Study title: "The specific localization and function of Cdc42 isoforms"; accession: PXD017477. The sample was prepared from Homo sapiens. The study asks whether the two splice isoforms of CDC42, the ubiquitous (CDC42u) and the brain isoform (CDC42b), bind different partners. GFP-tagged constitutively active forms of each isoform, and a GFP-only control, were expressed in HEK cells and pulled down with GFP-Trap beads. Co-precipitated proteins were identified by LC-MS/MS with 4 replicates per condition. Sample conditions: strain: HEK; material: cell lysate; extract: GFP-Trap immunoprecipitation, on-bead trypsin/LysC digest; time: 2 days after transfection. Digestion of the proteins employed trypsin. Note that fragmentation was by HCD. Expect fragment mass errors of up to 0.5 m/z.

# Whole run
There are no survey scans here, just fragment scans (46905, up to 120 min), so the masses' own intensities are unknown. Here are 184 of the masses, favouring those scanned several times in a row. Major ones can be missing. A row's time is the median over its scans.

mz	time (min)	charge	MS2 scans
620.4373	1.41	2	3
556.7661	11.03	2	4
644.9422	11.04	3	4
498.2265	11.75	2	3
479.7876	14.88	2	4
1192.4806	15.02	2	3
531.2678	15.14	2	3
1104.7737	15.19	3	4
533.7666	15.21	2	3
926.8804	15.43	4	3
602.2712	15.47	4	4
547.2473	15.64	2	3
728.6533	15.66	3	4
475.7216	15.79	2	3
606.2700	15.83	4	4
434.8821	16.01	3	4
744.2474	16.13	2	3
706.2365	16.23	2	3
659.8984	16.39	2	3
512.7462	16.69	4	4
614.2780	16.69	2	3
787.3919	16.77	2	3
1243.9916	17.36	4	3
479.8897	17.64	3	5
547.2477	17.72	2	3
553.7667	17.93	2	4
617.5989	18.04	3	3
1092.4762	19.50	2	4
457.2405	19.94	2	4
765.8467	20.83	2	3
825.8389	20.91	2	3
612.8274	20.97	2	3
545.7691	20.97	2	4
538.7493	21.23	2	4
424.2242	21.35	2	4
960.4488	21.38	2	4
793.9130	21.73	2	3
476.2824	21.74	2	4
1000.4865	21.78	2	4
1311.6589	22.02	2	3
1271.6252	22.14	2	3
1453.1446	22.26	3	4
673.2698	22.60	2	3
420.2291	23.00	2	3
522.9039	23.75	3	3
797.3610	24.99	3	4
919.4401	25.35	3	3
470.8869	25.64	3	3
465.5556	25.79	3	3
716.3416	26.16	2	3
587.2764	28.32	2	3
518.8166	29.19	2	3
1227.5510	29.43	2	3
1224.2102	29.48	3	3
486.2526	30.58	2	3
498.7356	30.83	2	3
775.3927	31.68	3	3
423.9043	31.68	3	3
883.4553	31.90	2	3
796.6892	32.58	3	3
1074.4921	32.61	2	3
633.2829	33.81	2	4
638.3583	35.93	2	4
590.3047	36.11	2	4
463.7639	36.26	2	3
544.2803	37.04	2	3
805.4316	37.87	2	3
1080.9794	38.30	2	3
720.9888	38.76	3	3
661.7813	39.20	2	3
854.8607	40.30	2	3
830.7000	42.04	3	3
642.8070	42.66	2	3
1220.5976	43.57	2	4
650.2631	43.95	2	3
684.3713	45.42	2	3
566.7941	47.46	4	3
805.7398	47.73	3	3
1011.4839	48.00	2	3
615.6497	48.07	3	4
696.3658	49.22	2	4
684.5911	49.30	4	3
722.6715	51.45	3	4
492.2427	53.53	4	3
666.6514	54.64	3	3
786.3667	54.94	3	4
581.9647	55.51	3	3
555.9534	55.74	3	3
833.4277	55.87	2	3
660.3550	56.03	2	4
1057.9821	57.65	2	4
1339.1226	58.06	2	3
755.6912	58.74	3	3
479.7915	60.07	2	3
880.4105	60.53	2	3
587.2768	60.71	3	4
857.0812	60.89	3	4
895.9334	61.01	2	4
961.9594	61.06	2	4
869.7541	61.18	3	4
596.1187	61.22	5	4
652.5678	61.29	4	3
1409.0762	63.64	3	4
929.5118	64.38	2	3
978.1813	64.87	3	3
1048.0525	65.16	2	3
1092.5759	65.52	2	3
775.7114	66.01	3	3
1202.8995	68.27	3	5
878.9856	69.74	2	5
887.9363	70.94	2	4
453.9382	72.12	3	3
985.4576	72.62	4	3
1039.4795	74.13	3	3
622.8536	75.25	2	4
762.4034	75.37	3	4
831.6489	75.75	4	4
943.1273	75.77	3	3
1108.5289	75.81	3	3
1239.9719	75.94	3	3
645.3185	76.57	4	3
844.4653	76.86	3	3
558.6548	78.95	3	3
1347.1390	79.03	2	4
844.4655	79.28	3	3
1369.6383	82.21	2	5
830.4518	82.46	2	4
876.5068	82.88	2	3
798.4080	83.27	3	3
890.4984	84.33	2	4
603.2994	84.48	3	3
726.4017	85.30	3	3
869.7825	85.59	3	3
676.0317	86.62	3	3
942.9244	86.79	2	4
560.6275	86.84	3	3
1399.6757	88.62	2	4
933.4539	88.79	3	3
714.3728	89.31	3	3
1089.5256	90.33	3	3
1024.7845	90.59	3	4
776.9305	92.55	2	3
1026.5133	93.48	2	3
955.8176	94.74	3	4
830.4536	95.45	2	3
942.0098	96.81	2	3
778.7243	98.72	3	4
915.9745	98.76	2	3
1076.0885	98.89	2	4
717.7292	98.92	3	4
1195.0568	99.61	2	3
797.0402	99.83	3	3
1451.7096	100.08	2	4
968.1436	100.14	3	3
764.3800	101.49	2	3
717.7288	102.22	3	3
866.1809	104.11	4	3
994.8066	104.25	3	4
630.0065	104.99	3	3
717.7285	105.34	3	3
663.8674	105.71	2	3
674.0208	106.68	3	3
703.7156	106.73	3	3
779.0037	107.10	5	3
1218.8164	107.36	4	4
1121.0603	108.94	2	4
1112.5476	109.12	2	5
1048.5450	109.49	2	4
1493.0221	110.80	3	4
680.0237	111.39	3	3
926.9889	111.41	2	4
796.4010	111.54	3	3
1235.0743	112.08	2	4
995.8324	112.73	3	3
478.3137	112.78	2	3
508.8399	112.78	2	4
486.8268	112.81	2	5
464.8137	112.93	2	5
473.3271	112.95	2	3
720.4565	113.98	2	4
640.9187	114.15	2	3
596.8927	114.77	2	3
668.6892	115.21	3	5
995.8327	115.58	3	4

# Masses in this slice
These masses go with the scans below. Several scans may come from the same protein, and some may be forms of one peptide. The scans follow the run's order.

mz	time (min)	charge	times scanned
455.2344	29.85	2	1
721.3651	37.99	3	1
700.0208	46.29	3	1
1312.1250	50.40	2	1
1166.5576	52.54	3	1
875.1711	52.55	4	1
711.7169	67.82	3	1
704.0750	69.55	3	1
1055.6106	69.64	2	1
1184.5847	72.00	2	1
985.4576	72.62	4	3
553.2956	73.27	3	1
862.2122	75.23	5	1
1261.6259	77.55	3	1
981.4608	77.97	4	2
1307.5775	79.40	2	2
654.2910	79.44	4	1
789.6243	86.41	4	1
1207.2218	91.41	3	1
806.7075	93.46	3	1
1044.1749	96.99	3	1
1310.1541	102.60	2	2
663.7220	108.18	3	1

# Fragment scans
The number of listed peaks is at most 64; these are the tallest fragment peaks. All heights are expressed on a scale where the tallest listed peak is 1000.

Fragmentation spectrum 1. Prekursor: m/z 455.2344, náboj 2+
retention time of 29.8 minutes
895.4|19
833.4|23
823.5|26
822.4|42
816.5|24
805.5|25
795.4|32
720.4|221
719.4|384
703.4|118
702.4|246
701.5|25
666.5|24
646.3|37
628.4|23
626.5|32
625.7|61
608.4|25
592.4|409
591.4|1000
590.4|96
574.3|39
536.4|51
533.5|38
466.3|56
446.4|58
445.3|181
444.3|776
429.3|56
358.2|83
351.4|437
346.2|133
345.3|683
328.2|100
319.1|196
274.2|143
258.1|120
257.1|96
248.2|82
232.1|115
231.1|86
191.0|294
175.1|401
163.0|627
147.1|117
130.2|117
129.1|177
Fragment assignments:
175.1: y(1)
274.2: y(2)
345.3: y(3)
444.3: y(4)
591.4: y(5)
719.4: y(6)
822.4: y(7)
191.0: b(2)
319.1: b(3)
466.3: b(4)
257.1: y(2)-NH3
328.2: y(3)-NH3
574.3: y(5)-NH3
701.5: y(6)-H2O
702.4: y(6)-NH3
805.5: y(7)-NH3
163.0: a(2)
608.4: a(6)
445.3: y(4) iso1
592.4: y(5) iso1
703.4: y(6)-NH3 iso1
720.4: y(6) iso1
823.5: y(7) iso1
Potential peptides:
1. SCQFVAVR, probability 90%

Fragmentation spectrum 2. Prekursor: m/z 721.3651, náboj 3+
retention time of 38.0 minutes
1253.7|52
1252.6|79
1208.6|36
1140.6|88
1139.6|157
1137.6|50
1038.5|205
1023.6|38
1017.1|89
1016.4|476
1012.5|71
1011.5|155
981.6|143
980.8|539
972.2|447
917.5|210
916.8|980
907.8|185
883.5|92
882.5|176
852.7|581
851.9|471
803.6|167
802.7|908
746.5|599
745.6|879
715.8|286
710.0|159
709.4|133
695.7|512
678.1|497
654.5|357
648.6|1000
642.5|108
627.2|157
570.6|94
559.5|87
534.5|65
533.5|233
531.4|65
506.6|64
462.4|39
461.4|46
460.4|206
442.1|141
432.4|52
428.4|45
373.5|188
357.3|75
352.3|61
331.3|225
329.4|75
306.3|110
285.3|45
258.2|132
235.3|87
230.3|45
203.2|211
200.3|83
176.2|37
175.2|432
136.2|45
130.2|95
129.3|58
Fragment assignments:
175.2: y(1)
533.5: y(4)
745.6: y(6)
373.5: y(6)^2
882.5: y(7)
442.1: y(7)^2
1011.5: y(8)
506.6: y(8)^2
1139.6: y(9)
570.6: y(9)^2
1252.6: y(10)
627.2: y(10)^2
695.7: y(11)^2
802.7: y(13)^2
851.9: y(14)^2
916.8: y(15)^2
980.8: y(16)^2
1016.4: y(17)^2
678.1: y(17)^3
203.2: b(2)
331.3: b(3)
460.4: b(4)
559.5: b(5)
1023.6: b(9)
709.4: b(12)^2
907.8: y(15)-H2O^2
432.4: a(4)
531.4: a(5)
654.5: b(6)-H2O or y(16)^3
715.8: prec-H2O^3
461.4: b(4) iso1
534.5: y(4) iso1
883.5: y(7) iso1
1012.5: y(8) iso1
1140.6: y(9) iso1
1253.7: y(10) iso1
Potential peptides:
1. MAQEVLTHLKEHPDAWTR, probability 99%

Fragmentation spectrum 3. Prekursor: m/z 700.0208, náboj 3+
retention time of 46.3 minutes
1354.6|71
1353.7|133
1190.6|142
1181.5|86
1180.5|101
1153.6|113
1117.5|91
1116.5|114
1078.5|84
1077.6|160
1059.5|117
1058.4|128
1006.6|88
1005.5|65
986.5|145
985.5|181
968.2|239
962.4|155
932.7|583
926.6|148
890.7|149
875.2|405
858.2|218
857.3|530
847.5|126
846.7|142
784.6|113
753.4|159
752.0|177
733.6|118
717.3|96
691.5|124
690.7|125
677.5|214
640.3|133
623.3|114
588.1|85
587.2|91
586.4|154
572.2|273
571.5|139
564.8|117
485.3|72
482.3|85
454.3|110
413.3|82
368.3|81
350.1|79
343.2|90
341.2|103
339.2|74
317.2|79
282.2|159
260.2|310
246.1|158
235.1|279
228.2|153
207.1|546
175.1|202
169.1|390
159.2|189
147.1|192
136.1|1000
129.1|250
Fragment assignments:
147.1: y(1)
260.2: y(2)
1077.6: y(9)
1190.6: y(10)
1353.7: y(11)
677.5: y(11)^2
846.7: y(14)^2
564.8: y(14)^3
875.2: y(15)^2
932.7: y(16)^2
235.1: b(2)
350.1: b(3)
690.7: b(12)^2
129.1: y(1)-H2O
207.1: a(2)
717.3: a(7)
136.1: immonium Y
1078.5: y(9) iso1
1354.6: y(11) iso1
Potential peptides:
1. YADGPQLYITEQTRSDIK, probability 99%

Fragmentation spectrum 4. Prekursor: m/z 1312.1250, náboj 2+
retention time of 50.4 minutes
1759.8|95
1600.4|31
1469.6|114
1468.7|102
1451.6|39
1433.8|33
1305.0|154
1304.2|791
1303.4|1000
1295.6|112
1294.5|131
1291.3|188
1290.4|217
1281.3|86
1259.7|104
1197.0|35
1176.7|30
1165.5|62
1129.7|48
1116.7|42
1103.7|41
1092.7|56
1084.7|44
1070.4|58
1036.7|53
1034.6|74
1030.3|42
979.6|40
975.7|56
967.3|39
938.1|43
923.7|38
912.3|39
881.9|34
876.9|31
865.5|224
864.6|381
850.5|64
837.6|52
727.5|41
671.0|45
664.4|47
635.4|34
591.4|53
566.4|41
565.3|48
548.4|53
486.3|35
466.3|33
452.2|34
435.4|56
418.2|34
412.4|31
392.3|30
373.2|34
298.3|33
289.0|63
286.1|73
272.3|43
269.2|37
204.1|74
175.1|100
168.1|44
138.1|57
Fragment assignments:
175.1: y(1)
289.0: y(2)
452.2: y(3)
565.3: y(4)
664.4: y(5)
864.6: y(7)
979.6: y(8)
286.1: b(2)
1759.8: b(16)
435.4: y(3)-NH3
548.4: y(4)-NH3
269.2: b(2)-NH3
466.3: b(4)-H2O
1303.4: prec-H2O^2
865.5: y(7) iso1
Potential peptides:
1. ERPTPSLNNNCTTSEDSLVLYNR, probability 90%

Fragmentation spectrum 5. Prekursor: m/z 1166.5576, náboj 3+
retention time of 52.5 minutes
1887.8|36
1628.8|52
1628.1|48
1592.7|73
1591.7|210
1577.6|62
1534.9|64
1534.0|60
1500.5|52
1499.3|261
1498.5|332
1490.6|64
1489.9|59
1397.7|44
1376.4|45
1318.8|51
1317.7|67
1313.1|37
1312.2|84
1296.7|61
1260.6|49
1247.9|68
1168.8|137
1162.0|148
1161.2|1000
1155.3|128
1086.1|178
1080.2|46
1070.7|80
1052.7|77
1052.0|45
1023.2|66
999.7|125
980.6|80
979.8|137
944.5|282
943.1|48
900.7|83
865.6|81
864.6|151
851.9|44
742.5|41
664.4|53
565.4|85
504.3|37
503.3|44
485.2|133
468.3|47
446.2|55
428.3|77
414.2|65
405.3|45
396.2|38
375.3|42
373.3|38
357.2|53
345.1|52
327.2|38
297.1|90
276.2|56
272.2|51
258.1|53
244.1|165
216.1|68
Compared with scan 4, this peptide measures about 874.42 Da heavier. Shared peaks include that scan's y(4), y(5), y(7) and y(8).
Fragment assignments:
565.4: y(4)
664.4: y(5)
864.6: y(7)
979.8: y(8)
1296.7: y(11)
1397.7: y(12)
1247.9: y(22)^2
1312.2: y(23)^2
1376.4: y(24)^2
1498.5: y(26)^2
1534.0: y(27)^2
1577.6: y(28)^2
1628.1: y(29)^2
244.1: b(2)
345.1: b(3)
503.3: b(5)
999.7: b(18)^2
1317.7: b(24)^2
272.2: y(2)-NH3
327.2: b(3)-H2O
414.2: b(4)-H2O
485.2: b(5)-H2O
216.1: a(2)
865.6: y(7) iso1
980.6: y(8) iso1
Potential peptides:
1. NETSAPFKERPTPSLNNNCTTSEDSLVLYNR, probability 90%

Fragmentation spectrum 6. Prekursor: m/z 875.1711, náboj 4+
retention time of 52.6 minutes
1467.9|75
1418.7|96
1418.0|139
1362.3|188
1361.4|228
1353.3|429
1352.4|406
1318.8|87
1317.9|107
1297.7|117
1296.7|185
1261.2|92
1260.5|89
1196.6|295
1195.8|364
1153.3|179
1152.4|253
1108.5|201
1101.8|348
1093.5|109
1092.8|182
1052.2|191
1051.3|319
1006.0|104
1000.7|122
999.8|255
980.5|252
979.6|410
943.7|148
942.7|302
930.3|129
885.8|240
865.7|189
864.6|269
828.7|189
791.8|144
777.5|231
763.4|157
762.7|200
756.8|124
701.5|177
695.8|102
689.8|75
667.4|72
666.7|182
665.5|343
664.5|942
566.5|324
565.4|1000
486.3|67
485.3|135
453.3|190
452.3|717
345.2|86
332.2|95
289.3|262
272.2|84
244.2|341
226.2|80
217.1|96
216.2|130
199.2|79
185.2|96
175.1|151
Same neutral mass as scan 5, at another charge and at about the same time. Shared peaks include that scan's b(3), b(18)^2, b(24)^2, y(4), y(5), y(7), y(8) and y(11).
Fragment assignments:
175.1: y(1)
289.3: y(2)
452.3: y(3)
565.4: y(4)
664.5: y(5)
777.5: y(6)
864.6: y(7)
979.6: y(8)
1296.7: y(11)
244.2: b(2)
345.2: b(3)
828.7: b(15)^2
885.8: b(16)^2
942.7: b(17)^2
999.8: b(18)^2
1051.3: b(19)^2
1101.8: b(20)^2
1152.4: b(21)^2
1260.5: b(23)^2
1317.9: b(24)^2
1361.4: b(25)^2
1418.0: b(26)^2
272.2: y(2)-NH3
226.2: b(2)-H2O
485.3: b(5)-H2O
1092.8: b(20)-H2O^2
1352.4: b(25)-H2O^2
216.2: a(2)
1195.8: y(10) or b(22)^2
453.3: y(3) iso1
566.5: y(4) iso1
665.5: y(5) iso1
865.7: y(7) iso1
980.5: y(8) iso1
1297.7: y(11) iso1
Potential peptides:
1. NETSAPFKERPTPSLNNNCTTSEDSLVLYNR, probability 90%

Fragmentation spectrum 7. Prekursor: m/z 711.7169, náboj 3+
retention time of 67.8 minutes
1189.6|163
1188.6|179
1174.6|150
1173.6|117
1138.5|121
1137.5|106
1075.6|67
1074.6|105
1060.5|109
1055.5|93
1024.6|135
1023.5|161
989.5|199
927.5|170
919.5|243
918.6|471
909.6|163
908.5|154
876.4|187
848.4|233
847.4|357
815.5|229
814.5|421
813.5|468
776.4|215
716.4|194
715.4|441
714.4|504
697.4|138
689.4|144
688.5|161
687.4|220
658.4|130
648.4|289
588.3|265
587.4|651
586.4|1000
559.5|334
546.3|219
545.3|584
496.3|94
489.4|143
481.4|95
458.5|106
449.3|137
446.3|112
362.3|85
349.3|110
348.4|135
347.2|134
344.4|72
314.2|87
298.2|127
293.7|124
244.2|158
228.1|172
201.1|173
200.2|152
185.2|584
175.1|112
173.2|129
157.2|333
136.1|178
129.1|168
Fragment assignments:
362.3: y(4)
449.3: y(5)
648.4: y(7)
776.4: y(8)
847.4: y(9)
1174.6: y(12)
918.6: y(18)^2
185.2: b(2)
298.2: b(3)
1074.6: b(10)
1173.6: b(11)
129.1: y(1)-H2O
344.4: y(4)-H2O
157.2: a(2)
136.1: immonium Y
848.4: y(9) iso1
1075.6: b(10) iso1
Potential peptides:
1. AILPCIKGYDVIAQAQSGTGK, probability 45%
2. AIIPCIKGYDVIAQAQSGTGK, probability 45%

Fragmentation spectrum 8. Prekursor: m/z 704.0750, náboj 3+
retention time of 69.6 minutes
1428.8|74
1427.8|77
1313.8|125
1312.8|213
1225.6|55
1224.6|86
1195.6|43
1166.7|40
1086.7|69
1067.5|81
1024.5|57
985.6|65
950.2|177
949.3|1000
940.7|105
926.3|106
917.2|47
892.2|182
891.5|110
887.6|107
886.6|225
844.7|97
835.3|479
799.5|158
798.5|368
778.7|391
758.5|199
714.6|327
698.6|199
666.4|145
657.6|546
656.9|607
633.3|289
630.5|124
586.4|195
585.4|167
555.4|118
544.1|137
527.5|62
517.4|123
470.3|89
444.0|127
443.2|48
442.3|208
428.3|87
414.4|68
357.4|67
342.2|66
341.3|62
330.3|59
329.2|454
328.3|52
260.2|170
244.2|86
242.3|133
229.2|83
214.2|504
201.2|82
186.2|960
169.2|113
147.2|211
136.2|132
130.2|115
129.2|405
Fragment assignments:
147.2: y(1)
260.2: y(2)
517.4: y(5)
630.5: y(6)
758.5: y(7)
886.6: y(8)
444.0: y(8)^2
985.6: y(9)
1086.7: y(10)
544.1: y(10)^2
1312.8: y(12)
656.9: y(12)^2
1427.8: y(13)
714.6: y(13)^2
778.7: y(14)^2
835.3: y(15)^2
891.5: y(16)^2
949.3: y(17)^2
633.3: y(17)^3
214.2: b(2)
329.2: b(3)
442.3: b(4)
555.4: b(5)
342.2: b(6)^2
798.5: b(7)
1024.5: b(9)
1224.6: b(11)
926.3: b(17)^2
129.2: y(1)-H2O
242.3: y(2)-H2O
917.2: b(17)-H2O^2
186.2: a(2)
527.5: a(5)
666.4: y(18)^3 or b(6)-NH3
443.2: b(4) iso1
799.5: b(7) iso1
887.6: y(8) iso1
1225.6: b(11) iso1
1313.8: y(12) iso1
1428.8: y(13) iso1
Potential peptides:
1. NVDILKDPETVKQLGSILK, probability 99%

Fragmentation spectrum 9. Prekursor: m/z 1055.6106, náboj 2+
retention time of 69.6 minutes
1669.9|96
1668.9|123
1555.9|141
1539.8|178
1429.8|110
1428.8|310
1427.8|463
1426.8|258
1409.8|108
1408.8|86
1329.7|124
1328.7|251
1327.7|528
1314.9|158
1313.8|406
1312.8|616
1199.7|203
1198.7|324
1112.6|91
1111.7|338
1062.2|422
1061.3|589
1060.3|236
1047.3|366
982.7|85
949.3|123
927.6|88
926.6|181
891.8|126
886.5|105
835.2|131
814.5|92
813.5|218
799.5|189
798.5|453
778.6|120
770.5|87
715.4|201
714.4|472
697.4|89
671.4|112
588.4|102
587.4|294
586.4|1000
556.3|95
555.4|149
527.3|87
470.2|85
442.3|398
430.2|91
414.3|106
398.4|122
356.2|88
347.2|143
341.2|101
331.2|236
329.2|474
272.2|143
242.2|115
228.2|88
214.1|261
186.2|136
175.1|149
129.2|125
Same neutral mass as scan 8, at another charge and at about the same time. Shared peaks include that scan's y(8), y(12), y(13), y(13)^2, y(14)^2, y(15)^2, y(16)^2 and y(17)^2.
Fragment assignments:
886.5: y(8)
1312.8: y(12)
1427.8: y(13)
714.4: y(13)^2
1555.9: y(14)
778.6: y(14)^2
1668.9: y(15)
835.2: y(15)^2
891.8: y(16)^2
949.3: y(17)^2
214.1: b(2)
329.2: b(3)
442.3: b(4)
555.4: b(5)
798.5: b(7)
982.7: b(18)^2
129.2: y(1)-H2O
242.2: y(2)-H2O
356.2: y(3)-NH3
1409.8: y(13)-H2O
186.2: a(2)
414.3: a(4)
527.3: a(5)
770.5: a(7)
799.5: b(7) iso1
1313.8: y(12) iso1
1428.8: y(13) iso1
1669.9: y(15) iso1
Potential peptides:
1. NVDILKDPETVKQLGSILK, probability 90%

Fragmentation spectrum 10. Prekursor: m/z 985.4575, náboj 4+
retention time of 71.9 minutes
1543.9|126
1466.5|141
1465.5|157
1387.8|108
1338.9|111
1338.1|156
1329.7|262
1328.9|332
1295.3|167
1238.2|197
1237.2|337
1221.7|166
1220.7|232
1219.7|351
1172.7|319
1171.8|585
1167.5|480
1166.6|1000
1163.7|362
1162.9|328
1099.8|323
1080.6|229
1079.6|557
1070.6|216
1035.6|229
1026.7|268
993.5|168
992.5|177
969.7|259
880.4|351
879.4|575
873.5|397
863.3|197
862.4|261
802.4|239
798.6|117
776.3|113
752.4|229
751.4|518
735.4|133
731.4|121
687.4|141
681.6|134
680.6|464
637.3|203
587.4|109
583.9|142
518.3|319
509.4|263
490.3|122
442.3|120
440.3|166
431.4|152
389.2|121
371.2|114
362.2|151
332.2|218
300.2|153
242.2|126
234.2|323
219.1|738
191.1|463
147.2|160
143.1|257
Fragment assignments:
147.2: y(1)
234.2: y(2)
362.2: y(3)
509.4: y(4)
637.3: y(5)
751.4: y(6)
879.4: y(7)
440.3: y(7)^2
992.5: y(8)
1079.6: y(9)
1166.6: y(10)
583.9: y(10)^2
219.1: b(2)
332.2: b(3)
389.2: b(4)
518.3: b(5)
969.7: b(19)^2
1099.8: b(21)^2
1171.8: b(23)^2
1237.2: b(24)^2
1338.1: b(26)^2
862.4: y(7)-NH3
371.2: b(4)-H2O
1328.9: b(26)-H2O^2
191.1: a(2)
490.3: a(5)
802.4: a(8) or b(15)-H2O^2
752.4: y(6) iso1
880.4: y(7) iso1
1080.6: y(9) iso1
1167.5: y(10) iso1
Potential peptides:
1. SMIGEPTNFVHTAHVGSGDLFSGMNSVSSIQNQM(+15.99)QSK, probability 99%

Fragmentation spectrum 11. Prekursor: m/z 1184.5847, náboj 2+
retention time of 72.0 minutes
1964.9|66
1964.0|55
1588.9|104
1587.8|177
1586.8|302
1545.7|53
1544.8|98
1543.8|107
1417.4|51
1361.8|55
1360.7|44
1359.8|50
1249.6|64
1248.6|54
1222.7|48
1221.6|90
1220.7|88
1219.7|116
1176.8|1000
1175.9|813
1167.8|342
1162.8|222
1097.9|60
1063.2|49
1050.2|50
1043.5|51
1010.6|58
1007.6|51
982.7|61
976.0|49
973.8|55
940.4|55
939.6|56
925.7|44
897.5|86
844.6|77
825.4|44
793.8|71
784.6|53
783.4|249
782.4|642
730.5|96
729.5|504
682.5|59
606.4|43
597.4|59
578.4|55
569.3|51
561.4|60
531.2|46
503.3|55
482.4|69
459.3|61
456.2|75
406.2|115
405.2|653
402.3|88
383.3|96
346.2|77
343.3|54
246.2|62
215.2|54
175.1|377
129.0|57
Fragment assignments:
175.1: y(1)
405.2: y(3)
782.4: y(6)
897.5: y(7)
1010.6: y(8)
1248.6: y(10)
1361.8: y(11)
246.2: b(2)
402.3: b(3)
531.2: b(4)
844.6: b(7)
1007.6: b(8)
1221.6: b(10)
1586.8: b(13)
1964.0: b(16)
982.7: b(16)^2
1175.9: prec-H2O^2
406.2: y(3) iso1
783.4: y(6) iso1
1222.7: b(10) iso1
1587.8: b(13) iso1
1964.9: b(16) iso1
Potential peptides:
1. NMRETLVYLTHLDYVDTER, probability 99%

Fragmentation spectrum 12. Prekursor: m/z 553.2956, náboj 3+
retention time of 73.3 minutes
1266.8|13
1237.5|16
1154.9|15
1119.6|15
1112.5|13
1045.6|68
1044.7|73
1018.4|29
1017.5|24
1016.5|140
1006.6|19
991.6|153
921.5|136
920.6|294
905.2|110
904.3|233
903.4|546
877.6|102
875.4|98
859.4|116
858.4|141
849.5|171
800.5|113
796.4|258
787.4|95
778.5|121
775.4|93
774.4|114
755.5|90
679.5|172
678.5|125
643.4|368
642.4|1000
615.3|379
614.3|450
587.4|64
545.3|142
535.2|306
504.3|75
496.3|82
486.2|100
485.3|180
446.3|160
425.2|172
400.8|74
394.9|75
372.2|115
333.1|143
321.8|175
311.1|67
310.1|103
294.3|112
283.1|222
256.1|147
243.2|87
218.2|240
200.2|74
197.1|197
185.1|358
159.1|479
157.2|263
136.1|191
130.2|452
Fragment assignments:
218.2: y(2)
333.1: y(3)
446.3: y(4)
545.3: y(5)
642.4: y(6)
321.8: y(6)^2
755.5: y(7)
858.4: y(8)
1044.7: y(9)
587.4: y(10)^2
136.1: b(2)^2
372.2: b(3)
485.3: b(4)
614.3: b(5)
800.5: b(6)
400.8: b(6)^2
903.4: b(7)
1016.5: b(8)
200.2: y(2)-H2O
243.2: a(2) or b(4)^2
159.1: immonium W
643.4: y(6) iso1
904.3: b(7) iso1
1017.5: b(8) iso1
Potential peptides:
1. RNTLEWCLPVIDAK, probability 90%

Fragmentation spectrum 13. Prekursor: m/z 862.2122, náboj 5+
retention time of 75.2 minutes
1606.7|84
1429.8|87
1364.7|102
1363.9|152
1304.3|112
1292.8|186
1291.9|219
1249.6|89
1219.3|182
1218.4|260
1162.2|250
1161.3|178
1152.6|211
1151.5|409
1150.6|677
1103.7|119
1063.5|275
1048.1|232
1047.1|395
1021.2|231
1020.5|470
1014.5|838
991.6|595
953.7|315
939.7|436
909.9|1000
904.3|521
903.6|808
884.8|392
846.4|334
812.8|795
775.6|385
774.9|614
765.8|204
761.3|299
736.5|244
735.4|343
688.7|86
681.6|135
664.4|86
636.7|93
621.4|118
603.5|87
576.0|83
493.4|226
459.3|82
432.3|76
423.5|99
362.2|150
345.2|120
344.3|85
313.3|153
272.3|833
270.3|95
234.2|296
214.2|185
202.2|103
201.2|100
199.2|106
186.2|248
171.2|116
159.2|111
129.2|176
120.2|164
Fragment assignments:
234.2: y(2)
362.2: y(3)
493.4: y(4)
621.4: y(5)
735.4: y(6)
432.3: y(7)^2
1063.5: y(9)
1150.6: y(10)
576.0: y(10)^2
1249.6: y(11)
904.3: y(26)^3
603.5: b(5)
681.6: b(12)^2
774.9: b(22)^3
1218.4: b(23)^2
812.8: b(23)^3
1291.9: b(24)^2
1363.9: b(26)^2
909.9: b(26)^3
991.6: b(28)^3
1020.5: b(29)^3
129.2: y(1)-H2O
344.3: y(3)-H2O
345.2: y(3)-NH3
201.2: a(2)
120.2: immonium F
Potential peptides:
1. IDRSMIGEPTNFVHTAHVGSGDLFSGMNSVSSIQNQMQSK, probability 99%

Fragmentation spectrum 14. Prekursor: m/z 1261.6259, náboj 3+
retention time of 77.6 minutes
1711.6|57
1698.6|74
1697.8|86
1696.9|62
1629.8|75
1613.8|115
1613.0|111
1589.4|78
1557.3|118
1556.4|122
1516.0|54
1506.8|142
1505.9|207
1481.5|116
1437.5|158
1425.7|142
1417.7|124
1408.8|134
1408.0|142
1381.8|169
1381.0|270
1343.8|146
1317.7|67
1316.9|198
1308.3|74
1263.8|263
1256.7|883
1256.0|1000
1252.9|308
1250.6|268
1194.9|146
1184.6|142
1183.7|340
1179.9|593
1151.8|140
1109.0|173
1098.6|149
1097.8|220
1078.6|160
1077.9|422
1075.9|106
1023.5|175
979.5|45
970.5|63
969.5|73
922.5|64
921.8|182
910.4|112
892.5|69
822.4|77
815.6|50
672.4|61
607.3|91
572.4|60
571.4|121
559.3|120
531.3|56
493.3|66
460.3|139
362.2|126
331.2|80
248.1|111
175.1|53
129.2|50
Compared with scan 2, the neutral mass is about 1620.78 Da heavier. Shared peaks include that scan's b(3), b(4), b(5) and b(9). Moved by the same mass, divided by the ion's charge: that scan's y(6)^2 to 1183.7 (y(20)^2 here), y(8)^2 to 1316.9 (y(22)^2 here), y(9)^2 to 1381.0 (y(23)^2 here), y(10)^2 to 1437.5 (y(24)^2 here), y(11)^2 to 1505.9 (y(25)^2 here).
Fragment assignments:
248.1: y(2)
362.2: y(3)
493.3: y(4)
607.3: y(5)
822.4: y(7)
969.5: y(8)
1098.6: y(9)
1425.7: y(12)
1077.9: y(18)^2
1183.7: y(20)^2
1316.9: y(22)^2
1381.0: y(23)^2
1437.5: y(24)^2
1505.9: y(25)^2
1556.4: y(26)^2
1613.0: y(27)^2
1075.9: y(27)^3
1109.0: y(28)^3
331.2: b(3)
460.3: b(4)
559.3: b(5)
672.4: b(6)
910.4: b(8)
1023.5: b(9)
1417.7: b(12)
1629.8: b(14)
815.6: b(14)^2
1179.9: b(20)^2
1408.0: b(24)^2
1481.5: b(25)^2
1097.8: b(28)^3
1711.6: b(29)^2
129.2: y(1)-H2O
892.5: b(8)-H2O
1263.8: b(11)-NH3
1516.0: b(26)-H2O^2
175.1: a(2)
531.3: a(5)
1151.8: b(10) or y(29)^3
1256.0: prec-H2O^3
Potential peptides:
1. MAQEVLTHLKEHPDAWTRVDTILEFSQNMNTK, probability 99%

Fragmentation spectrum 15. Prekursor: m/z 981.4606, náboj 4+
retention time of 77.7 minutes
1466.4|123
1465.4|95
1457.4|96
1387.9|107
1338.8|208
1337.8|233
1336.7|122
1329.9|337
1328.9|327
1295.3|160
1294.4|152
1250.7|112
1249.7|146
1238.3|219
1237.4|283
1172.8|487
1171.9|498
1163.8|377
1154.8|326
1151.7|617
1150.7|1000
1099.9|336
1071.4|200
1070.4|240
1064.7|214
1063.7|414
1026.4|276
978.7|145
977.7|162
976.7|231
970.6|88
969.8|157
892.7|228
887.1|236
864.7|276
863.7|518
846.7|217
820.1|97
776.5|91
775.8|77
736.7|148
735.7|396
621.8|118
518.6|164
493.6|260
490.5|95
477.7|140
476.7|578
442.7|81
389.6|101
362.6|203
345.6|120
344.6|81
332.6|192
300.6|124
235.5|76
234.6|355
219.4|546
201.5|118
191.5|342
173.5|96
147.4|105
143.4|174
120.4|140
Compared with scan 10, this peptide measures about 15.99 Da lighter. Shared peaks include scan 10's b(19)^2, b(21)^2, b(23)^2, b(24)^2, b(26)^2, y(1), y(2) and y(3). Moved by the same mass: scan 10's y(4) to 493.6, y(5) to 621.8, y(6) to 735.7, y(7) to 863.7, y(8) to 976.7.
Fragment assignments:
147.4: y(1)
234.6: y(2)
362.6: y(3)
493.6: y(4)
621.8: y(5)
735.7: y(6)
863.7: y(7)
976.7: y(8)
1063.7: y(9)
1150.7: y(10)
1249.7: y(11)
1336.7: y(12)
820.1: y(15)^2
219.4: b(2)
332.6: b(3)
389.6: b(4)
518.6: b(5)
969.8: b(19)^2
1026.4: b(20)^2
1099.9: b(21)^2
1171.9: b(23)^2
1237.4: b(24)^2
1294.4: b(25)^2
1337.8: b(26)^2
846.7: y(7)-NH3
775.8: b(23)-H2O^3
1328.9: b(26)-H2O^2
191.5: a(2)
490.5: a(5)
120.4: immonium F
736.7: y(6) iso1
864.7: y(7) iso1
1064.7: y(9) iso1
1151.7: y(10) iso1
1250.7: y(11) iso1
Potential peptides:
1. SMIGEPTNFVHTAHVGSGDLFSGMNSVSSIQNQMQSK, probability 99%

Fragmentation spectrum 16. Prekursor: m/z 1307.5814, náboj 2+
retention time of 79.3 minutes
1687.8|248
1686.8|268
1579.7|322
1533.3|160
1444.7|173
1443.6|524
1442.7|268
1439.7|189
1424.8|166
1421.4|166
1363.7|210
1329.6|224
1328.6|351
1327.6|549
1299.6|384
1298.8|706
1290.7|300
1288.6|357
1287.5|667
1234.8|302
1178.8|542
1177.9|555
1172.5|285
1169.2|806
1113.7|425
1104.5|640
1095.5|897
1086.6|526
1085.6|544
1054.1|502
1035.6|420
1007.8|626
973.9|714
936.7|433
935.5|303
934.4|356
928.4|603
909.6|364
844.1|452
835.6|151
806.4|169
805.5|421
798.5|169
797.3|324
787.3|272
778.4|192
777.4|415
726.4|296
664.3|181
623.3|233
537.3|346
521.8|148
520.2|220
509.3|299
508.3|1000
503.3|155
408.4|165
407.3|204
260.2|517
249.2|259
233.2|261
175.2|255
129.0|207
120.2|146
Fragment assignments:
260.2: y(2)
407.3: y(3)
508.3: y(4)
623.3: y(5)
726.4: y(6)
797.3: y(7)
928.4: y(8)
1327.6: y(12)
664.3: y(12)^2
1442.7: y(13)
1579.7: y(14)
973.9: y(17)^2
537.3: b(4)
805.5: b(6)
934.4: b(7)
1035.6: b(8)
1172.5: b(9)
1287.5: b(10)
1443.6: b(12)
1686.8: b(14)
1054.1: b(18)^2
1234.8: b(21)^2
129.0: y(1)-H2O
520.2: b(4)-NH3
787.3: b(6)-H2O
233.2: a(2)
1177.9: y(20)^2 or b(20)^2
1298.8: prec-H2O^2
120.2: immonium F
798.5: y(7) iso1
806.4: b(6) iso1
1288.6: b(10) iso1
1328.6: y(12) iso1
1444.7: b(12) iso1
1687.8: b(14) iso1
Potential peptides:
1. LFEFMHETHDGVQDMACDTFIK, probability 90%

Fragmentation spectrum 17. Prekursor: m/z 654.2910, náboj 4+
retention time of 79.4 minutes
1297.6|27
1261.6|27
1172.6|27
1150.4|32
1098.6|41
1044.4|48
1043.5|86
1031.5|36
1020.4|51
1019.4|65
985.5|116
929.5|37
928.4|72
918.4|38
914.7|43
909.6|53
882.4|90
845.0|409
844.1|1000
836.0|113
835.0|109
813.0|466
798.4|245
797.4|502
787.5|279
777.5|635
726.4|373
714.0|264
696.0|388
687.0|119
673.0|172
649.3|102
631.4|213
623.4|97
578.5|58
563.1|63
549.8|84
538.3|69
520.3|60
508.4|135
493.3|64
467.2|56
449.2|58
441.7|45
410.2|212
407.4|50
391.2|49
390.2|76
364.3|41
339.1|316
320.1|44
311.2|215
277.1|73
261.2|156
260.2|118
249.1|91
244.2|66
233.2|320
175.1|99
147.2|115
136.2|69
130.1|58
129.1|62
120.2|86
The same neutral mass as scan 16, in a different charge state and at about the same time. The peaks in common include scan 16's b(9), y(2), y(3), y(4), y(5), y(6), y(7) and y(8).
Fragment assignments:
147.2: y(1)
260.2: y(2)
407.4: y(3)
508.4: y(4)
623.4: y(5)
726.4: y(6)
797.4: y(7)
928.4: y(8)
1043.5: y(9)
261.2: b(2)
1172.6: b(9)
673.0: b(11)^2
844.1: b(14)^2
909.6: b(15)^2
129.1: y(1)-H2O
787.5: b(6)-H2O
777.5: b(13)-H2O^2
835.0: b(14)-H2O^2
233.2: a(2)
120.2: immonium F
798.4: y(7) iso1
929.5: y(8) iso1
1044.4: y(9) iso1
Potential peptides:
1. LFEFMHETHDGVQDMACDTFIK, probability 90%

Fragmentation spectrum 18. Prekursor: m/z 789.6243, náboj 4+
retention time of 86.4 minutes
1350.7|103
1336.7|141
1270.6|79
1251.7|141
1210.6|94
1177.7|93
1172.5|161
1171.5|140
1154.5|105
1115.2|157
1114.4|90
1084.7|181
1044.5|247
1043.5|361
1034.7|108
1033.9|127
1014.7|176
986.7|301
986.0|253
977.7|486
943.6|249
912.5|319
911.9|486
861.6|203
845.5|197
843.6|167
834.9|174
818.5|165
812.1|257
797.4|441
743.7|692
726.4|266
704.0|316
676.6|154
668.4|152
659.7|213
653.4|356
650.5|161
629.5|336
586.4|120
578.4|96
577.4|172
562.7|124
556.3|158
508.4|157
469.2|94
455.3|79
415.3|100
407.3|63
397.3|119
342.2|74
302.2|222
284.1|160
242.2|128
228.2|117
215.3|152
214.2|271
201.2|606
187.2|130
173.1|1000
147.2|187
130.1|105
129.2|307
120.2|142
Relative to scan 16, this peptide measures about 541.32 Da heavier. Recurring here: scan 16's y(3), y(4), y(6) and y(7).
Fragment assignments:
147.2: y(1)
407.3: y(3)
508.4: y(4)
726.4: y(6)
797.4: y(7)
1043.5: y(9)
1171.5: y(10)
586.4: y(10)^2
1270.6: y(11)
1177.7: y(20)^2
986.0: y(25)^3
201.2: b(2)
943.6: b(16)^2
629.5: b(16)^3
743.7: b(19)^3
129.2: y(1)-H2O
242.2: y(2)-H2O
1154.5: y(10)-NH3
397.3: b(4)-NH3
173.1: a(2)
120.2: immonium F
1044.5: y(9) iso1
Potential peptides:
1. TVVNKLFEFMHETHDGVQDMACDTFIK, probability 90%

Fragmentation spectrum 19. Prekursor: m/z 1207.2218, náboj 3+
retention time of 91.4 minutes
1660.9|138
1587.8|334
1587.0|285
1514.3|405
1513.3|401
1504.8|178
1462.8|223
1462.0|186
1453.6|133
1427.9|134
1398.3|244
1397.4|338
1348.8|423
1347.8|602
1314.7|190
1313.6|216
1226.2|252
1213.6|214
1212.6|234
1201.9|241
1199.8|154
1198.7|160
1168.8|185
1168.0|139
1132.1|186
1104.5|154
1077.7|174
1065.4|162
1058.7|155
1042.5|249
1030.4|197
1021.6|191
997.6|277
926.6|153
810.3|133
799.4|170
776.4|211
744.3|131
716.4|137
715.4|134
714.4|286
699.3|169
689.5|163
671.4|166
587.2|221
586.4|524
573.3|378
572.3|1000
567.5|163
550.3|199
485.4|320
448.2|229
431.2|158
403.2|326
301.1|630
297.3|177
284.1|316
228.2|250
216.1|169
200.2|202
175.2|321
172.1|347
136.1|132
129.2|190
Fragment assignments:
175.2: y(1)
572.3: y(4)
671.4: y(5)
799.4: y(6)
1042.5: y(8)
1212.6: y(10)
1313.6: y(11)
1030.4: y(17)^2
1168.0: y(19)^2
1347.8: y(22)^2
1397.4: y(23)^2
1462.0: y(24)^2
1513.3: y(25)^2
1587.0: y(26)^2
172.1: b(2)
301.1: b(3)
448.2: b(4)
1077.7: y(18)-H2O^2
284.1: b(3)-NH3
431.2: b(4)-NH3
810.3: b(7)-NH3
136.1: immonium Y
573.3: y(4) iso1
1213.6: y(10) iso1
1314.7: y(11) iso1
Potential peptides:
1. GNEFFCEVDEDYIQDKFNLTGLNEQVPHYR, probability 90%

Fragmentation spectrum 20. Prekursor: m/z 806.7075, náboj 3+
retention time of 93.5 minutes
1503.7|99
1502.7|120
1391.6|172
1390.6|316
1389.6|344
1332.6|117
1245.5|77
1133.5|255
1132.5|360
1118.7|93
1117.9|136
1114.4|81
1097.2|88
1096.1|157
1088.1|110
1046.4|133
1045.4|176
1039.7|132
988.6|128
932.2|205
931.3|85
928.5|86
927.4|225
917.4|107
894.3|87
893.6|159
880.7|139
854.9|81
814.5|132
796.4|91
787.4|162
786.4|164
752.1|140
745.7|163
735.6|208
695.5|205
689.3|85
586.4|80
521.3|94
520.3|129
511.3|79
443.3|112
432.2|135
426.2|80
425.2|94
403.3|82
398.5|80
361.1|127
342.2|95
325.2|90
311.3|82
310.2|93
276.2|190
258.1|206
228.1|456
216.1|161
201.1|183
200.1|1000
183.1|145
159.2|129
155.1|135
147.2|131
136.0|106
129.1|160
Fragment assignments:
147.2: y(1)
276.2: y(2)
520.3: y(4)
786.4: y(6)
917.4: y(7)
1045.4: y(9)
1132.5: y(10)
1245.5: y(11)
1332.6: y(12)
1389.6: y(13)
695.5: y(13)^2
1502.7: y(14)
752.1: y(14)^2
880.7: y(16)^2
932.2: y(17)^2
988.6: y(18)^2
1096.1: y(20)^2
228.1: b(2)
342.2: b(3)
443.3: b(4)
129.1: y(1)-H2O
258.1: y(2)-H2O
425.2: b(4)-H2O
200.1: a(2)
325.2: y(5)^2 or b(3)-NH3
159.2: immonium W
1046.4: y(9) iso1
1133.5: y(10) iso1
1390.6: y(13) iso1
1503.7: y(14) iso1
Potential peptides:
1. NLNTLCWAIGSISGAMHEEDEK, probability 90%

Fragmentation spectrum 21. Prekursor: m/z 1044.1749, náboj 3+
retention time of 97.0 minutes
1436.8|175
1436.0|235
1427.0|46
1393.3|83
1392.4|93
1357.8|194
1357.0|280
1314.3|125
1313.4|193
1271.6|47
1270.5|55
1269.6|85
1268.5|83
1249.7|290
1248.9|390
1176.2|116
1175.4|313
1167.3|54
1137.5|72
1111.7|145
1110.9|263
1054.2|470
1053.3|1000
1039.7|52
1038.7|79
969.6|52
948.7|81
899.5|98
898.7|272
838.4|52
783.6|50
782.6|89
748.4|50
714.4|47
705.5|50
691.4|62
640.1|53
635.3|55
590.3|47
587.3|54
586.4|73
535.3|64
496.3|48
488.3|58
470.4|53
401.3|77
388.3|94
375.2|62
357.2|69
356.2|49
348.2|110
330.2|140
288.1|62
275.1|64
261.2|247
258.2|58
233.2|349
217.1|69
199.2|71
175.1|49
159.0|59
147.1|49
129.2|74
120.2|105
Fragment assignments:
147.1: y(1)
275.1: y(2)
388.3: y(3)
535.3: y(4)
705.5: y(6)
898.7: y(16)^2
1053.3: y(19)^2
1110.9: y(20)^2
1175.4: y(21)^2
1248.9: y(22)^2
1313.4: y(23)^2
1357.0: y(24)^2
1392.4: y(25)^2
1436.0: y(26)^2
261.2: b(2)
348.2: b(3)
635.3: b(6)
129.2: y(1)-H2O
258.2: y(2)-NH3
330.2: b(3)-H2O
401.3: b(4)-H2O
488.3: b(5)-H2O
233.2: a(2)
120.2: immonium F
Potential peptides:
1. LFSASEFEDPLVGEDTERANSMGLFLQK, probability 99%

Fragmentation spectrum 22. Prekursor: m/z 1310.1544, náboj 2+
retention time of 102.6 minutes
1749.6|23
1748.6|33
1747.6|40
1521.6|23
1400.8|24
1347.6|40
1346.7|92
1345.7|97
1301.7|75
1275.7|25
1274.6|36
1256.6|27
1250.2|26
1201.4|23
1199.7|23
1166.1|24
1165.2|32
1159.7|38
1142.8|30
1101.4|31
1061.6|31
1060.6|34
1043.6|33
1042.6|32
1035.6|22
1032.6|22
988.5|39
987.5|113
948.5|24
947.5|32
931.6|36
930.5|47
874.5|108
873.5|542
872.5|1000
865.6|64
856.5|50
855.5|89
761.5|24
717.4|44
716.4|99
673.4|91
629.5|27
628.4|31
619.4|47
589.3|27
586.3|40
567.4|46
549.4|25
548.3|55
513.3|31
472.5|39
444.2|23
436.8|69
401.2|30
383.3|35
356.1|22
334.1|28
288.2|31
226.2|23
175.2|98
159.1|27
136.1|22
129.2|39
Fragment assignments:
175.2: y(1)
872.5: y(7)
987.5: y(8)
1345.7: y(11)
673.4: y(11)^2
865.6: y(15)^2
401.2: b(3)
548.3: b(4)
761.5: b(6)
947.5: b(8)
1060.6: b(9)
1159.7: b(10)
1274.6: b(11)
855.5: y(7)-NH3
383.3: b(3)-H2O
930.5: b(8)-NH3
1042.6: b(9)-H2O
1043.6: b(9)-NH3
1256.6: b(11)-H2O
1032.6: a(9)
159.1: immonium W
549.4: b(4) iso1
856.5: y(7)-NH3 iso1
873.5: y(7) iso1
931.6: b(8)-NH3 iso1
948.5: b(8) iso1
988.5: y(8) iso1
1275.7: b(11) iso1
1346.7: y(11) iso1
Potential peptides:
1. LTWFVNEGLVDGWDDPRFPTVR, probability 99%

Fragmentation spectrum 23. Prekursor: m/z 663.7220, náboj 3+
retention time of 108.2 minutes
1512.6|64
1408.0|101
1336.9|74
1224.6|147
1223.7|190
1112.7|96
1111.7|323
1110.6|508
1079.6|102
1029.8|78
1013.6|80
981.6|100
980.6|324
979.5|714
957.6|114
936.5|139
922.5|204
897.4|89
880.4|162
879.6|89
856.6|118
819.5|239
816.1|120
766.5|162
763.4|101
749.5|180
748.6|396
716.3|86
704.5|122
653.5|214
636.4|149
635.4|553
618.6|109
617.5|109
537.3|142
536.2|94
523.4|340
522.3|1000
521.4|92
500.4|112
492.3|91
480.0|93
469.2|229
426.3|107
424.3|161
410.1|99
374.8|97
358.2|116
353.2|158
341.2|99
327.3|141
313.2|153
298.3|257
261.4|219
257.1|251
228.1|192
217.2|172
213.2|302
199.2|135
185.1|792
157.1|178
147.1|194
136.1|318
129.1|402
Fragment assignments:
522.3: y(4)
635.4: y(5)
748.6: y(6)
374.8: y(6)^2
819.5: y(7)
922.5: y(8)
979.5: y(9)
1110.6: y(10)
1223.7: y(11)
1336.9: y(12)
704.5: y(13)^2
341.2: b(3)
469.2: b(4)
653.5: b(6)
766.5: b(7)
879.6: b(8)
157.1: y(1)-H2O
617.5: y(5)-H2O
185.1: a(2)
313.2: a(3)
213.2: b(2) or y(3)^2
327.3: y(9)^3 or b(6)^2
523.4: y(4) iso1
636.4: y(5) iso1
749.5: y(6) iso1
980.6: y(9) iso1
1111.7: y(10) iso1
1224.6: y(11) iso1
Potential peptides:
1. IVQQIAILMGCAILPHLR, probability 90%

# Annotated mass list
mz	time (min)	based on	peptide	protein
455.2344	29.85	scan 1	SCQFVAVR	EPRS1
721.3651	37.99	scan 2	MAQEVLTHLKEHPDAWTR	XPO1
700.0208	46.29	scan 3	YADGPQLYITEQTRSDIK	ELMO2
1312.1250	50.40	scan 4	ERPTPSLNNNCTTSEDSLVLYNR	EPRS1
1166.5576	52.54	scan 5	NETSAPFKERPTPSLNNNCTTSEDSLVLYNR	EPRS1
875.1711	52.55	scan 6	NETSAPFKERPTPSLNNNCTTSEDSLVLYNR	EPRS1
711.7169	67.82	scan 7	AILPCIKGYDVIAQAQSGTGK (I or L uncertain)	EIF4A1 (or a close relative)
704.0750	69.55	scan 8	NVDILKDPETVKQLGSILK	XPO1
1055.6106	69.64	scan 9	NVDILKDPETVKQLGSILK	XPO1
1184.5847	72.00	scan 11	NMRETLVYLTHLDYVDTER	XPO1
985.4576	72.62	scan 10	SMIGEPTNFVHTAHVGSGDLFSGMNSVSSIQNQM(+15.99)QSK	CDC42SE2
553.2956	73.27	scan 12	RNTLEWCLPVIDAK	ARCN1
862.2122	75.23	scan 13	IDRSMIGEPTNFVHTAHVGSGDLFSGMNSVSSIQNQMQSK	CDC42SE2
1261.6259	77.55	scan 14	MAQEVLTHLKEHPDAWTRVDTILEFSQNMNTK	XPO1
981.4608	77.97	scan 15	SMIGEPTNFVHTAHVGSGDLFSGMNSVSSIQNQMQSK	CDC42SE2
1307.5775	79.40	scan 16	LFEFMHETHDGVQDMACDTFIK	XPO1
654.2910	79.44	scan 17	LFEFMHETHDGVQDMACDTFIK	XPO1
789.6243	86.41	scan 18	TVVNKLFEFMHETHDGVQDMACDTFIK	XPO1
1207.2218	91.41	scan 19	GNEFFCEVDEDYIQDKFNLTGLNEQVPHYR	CSNK2B
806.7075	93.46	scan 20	NLNTLCWAIGSISGAMHEEDEK	XPO1
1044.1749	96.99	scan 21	LFSASEFEDPLVGEDTERANSMGLFLQK	FDFT1
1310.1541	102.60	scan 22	LTWFVNEGLVDGWDDPRFPTVR	EPRS1
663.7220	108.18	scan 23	IVQQIAILMGCAILPHLR	SF3B1

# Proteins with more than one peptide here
- Scans 1, 4, 5, 6 and 22: 4 peptides of Bifunctional glutamate/proline--tRNA ligase (EPRS1, P07814). These scans cover residues 438-459, 726-756 and 1376-1383 of its 1512 residues.
- Scans 2, 8, 9, 11, 14, 16, 17, 18 and 20: 7 peptides of Exportin-1 (XPO1, O14980). These scans cover residues 45-76, 456-474, 493-514, 564-590 and 675-693 of its 1071 residues.
- Scans 10, 13 and 15: 2 peptides of CDC42 small effector protein 2 (CDC42SE2, Q9NRR3). These scans cover residues 24-63 of its 84 residues.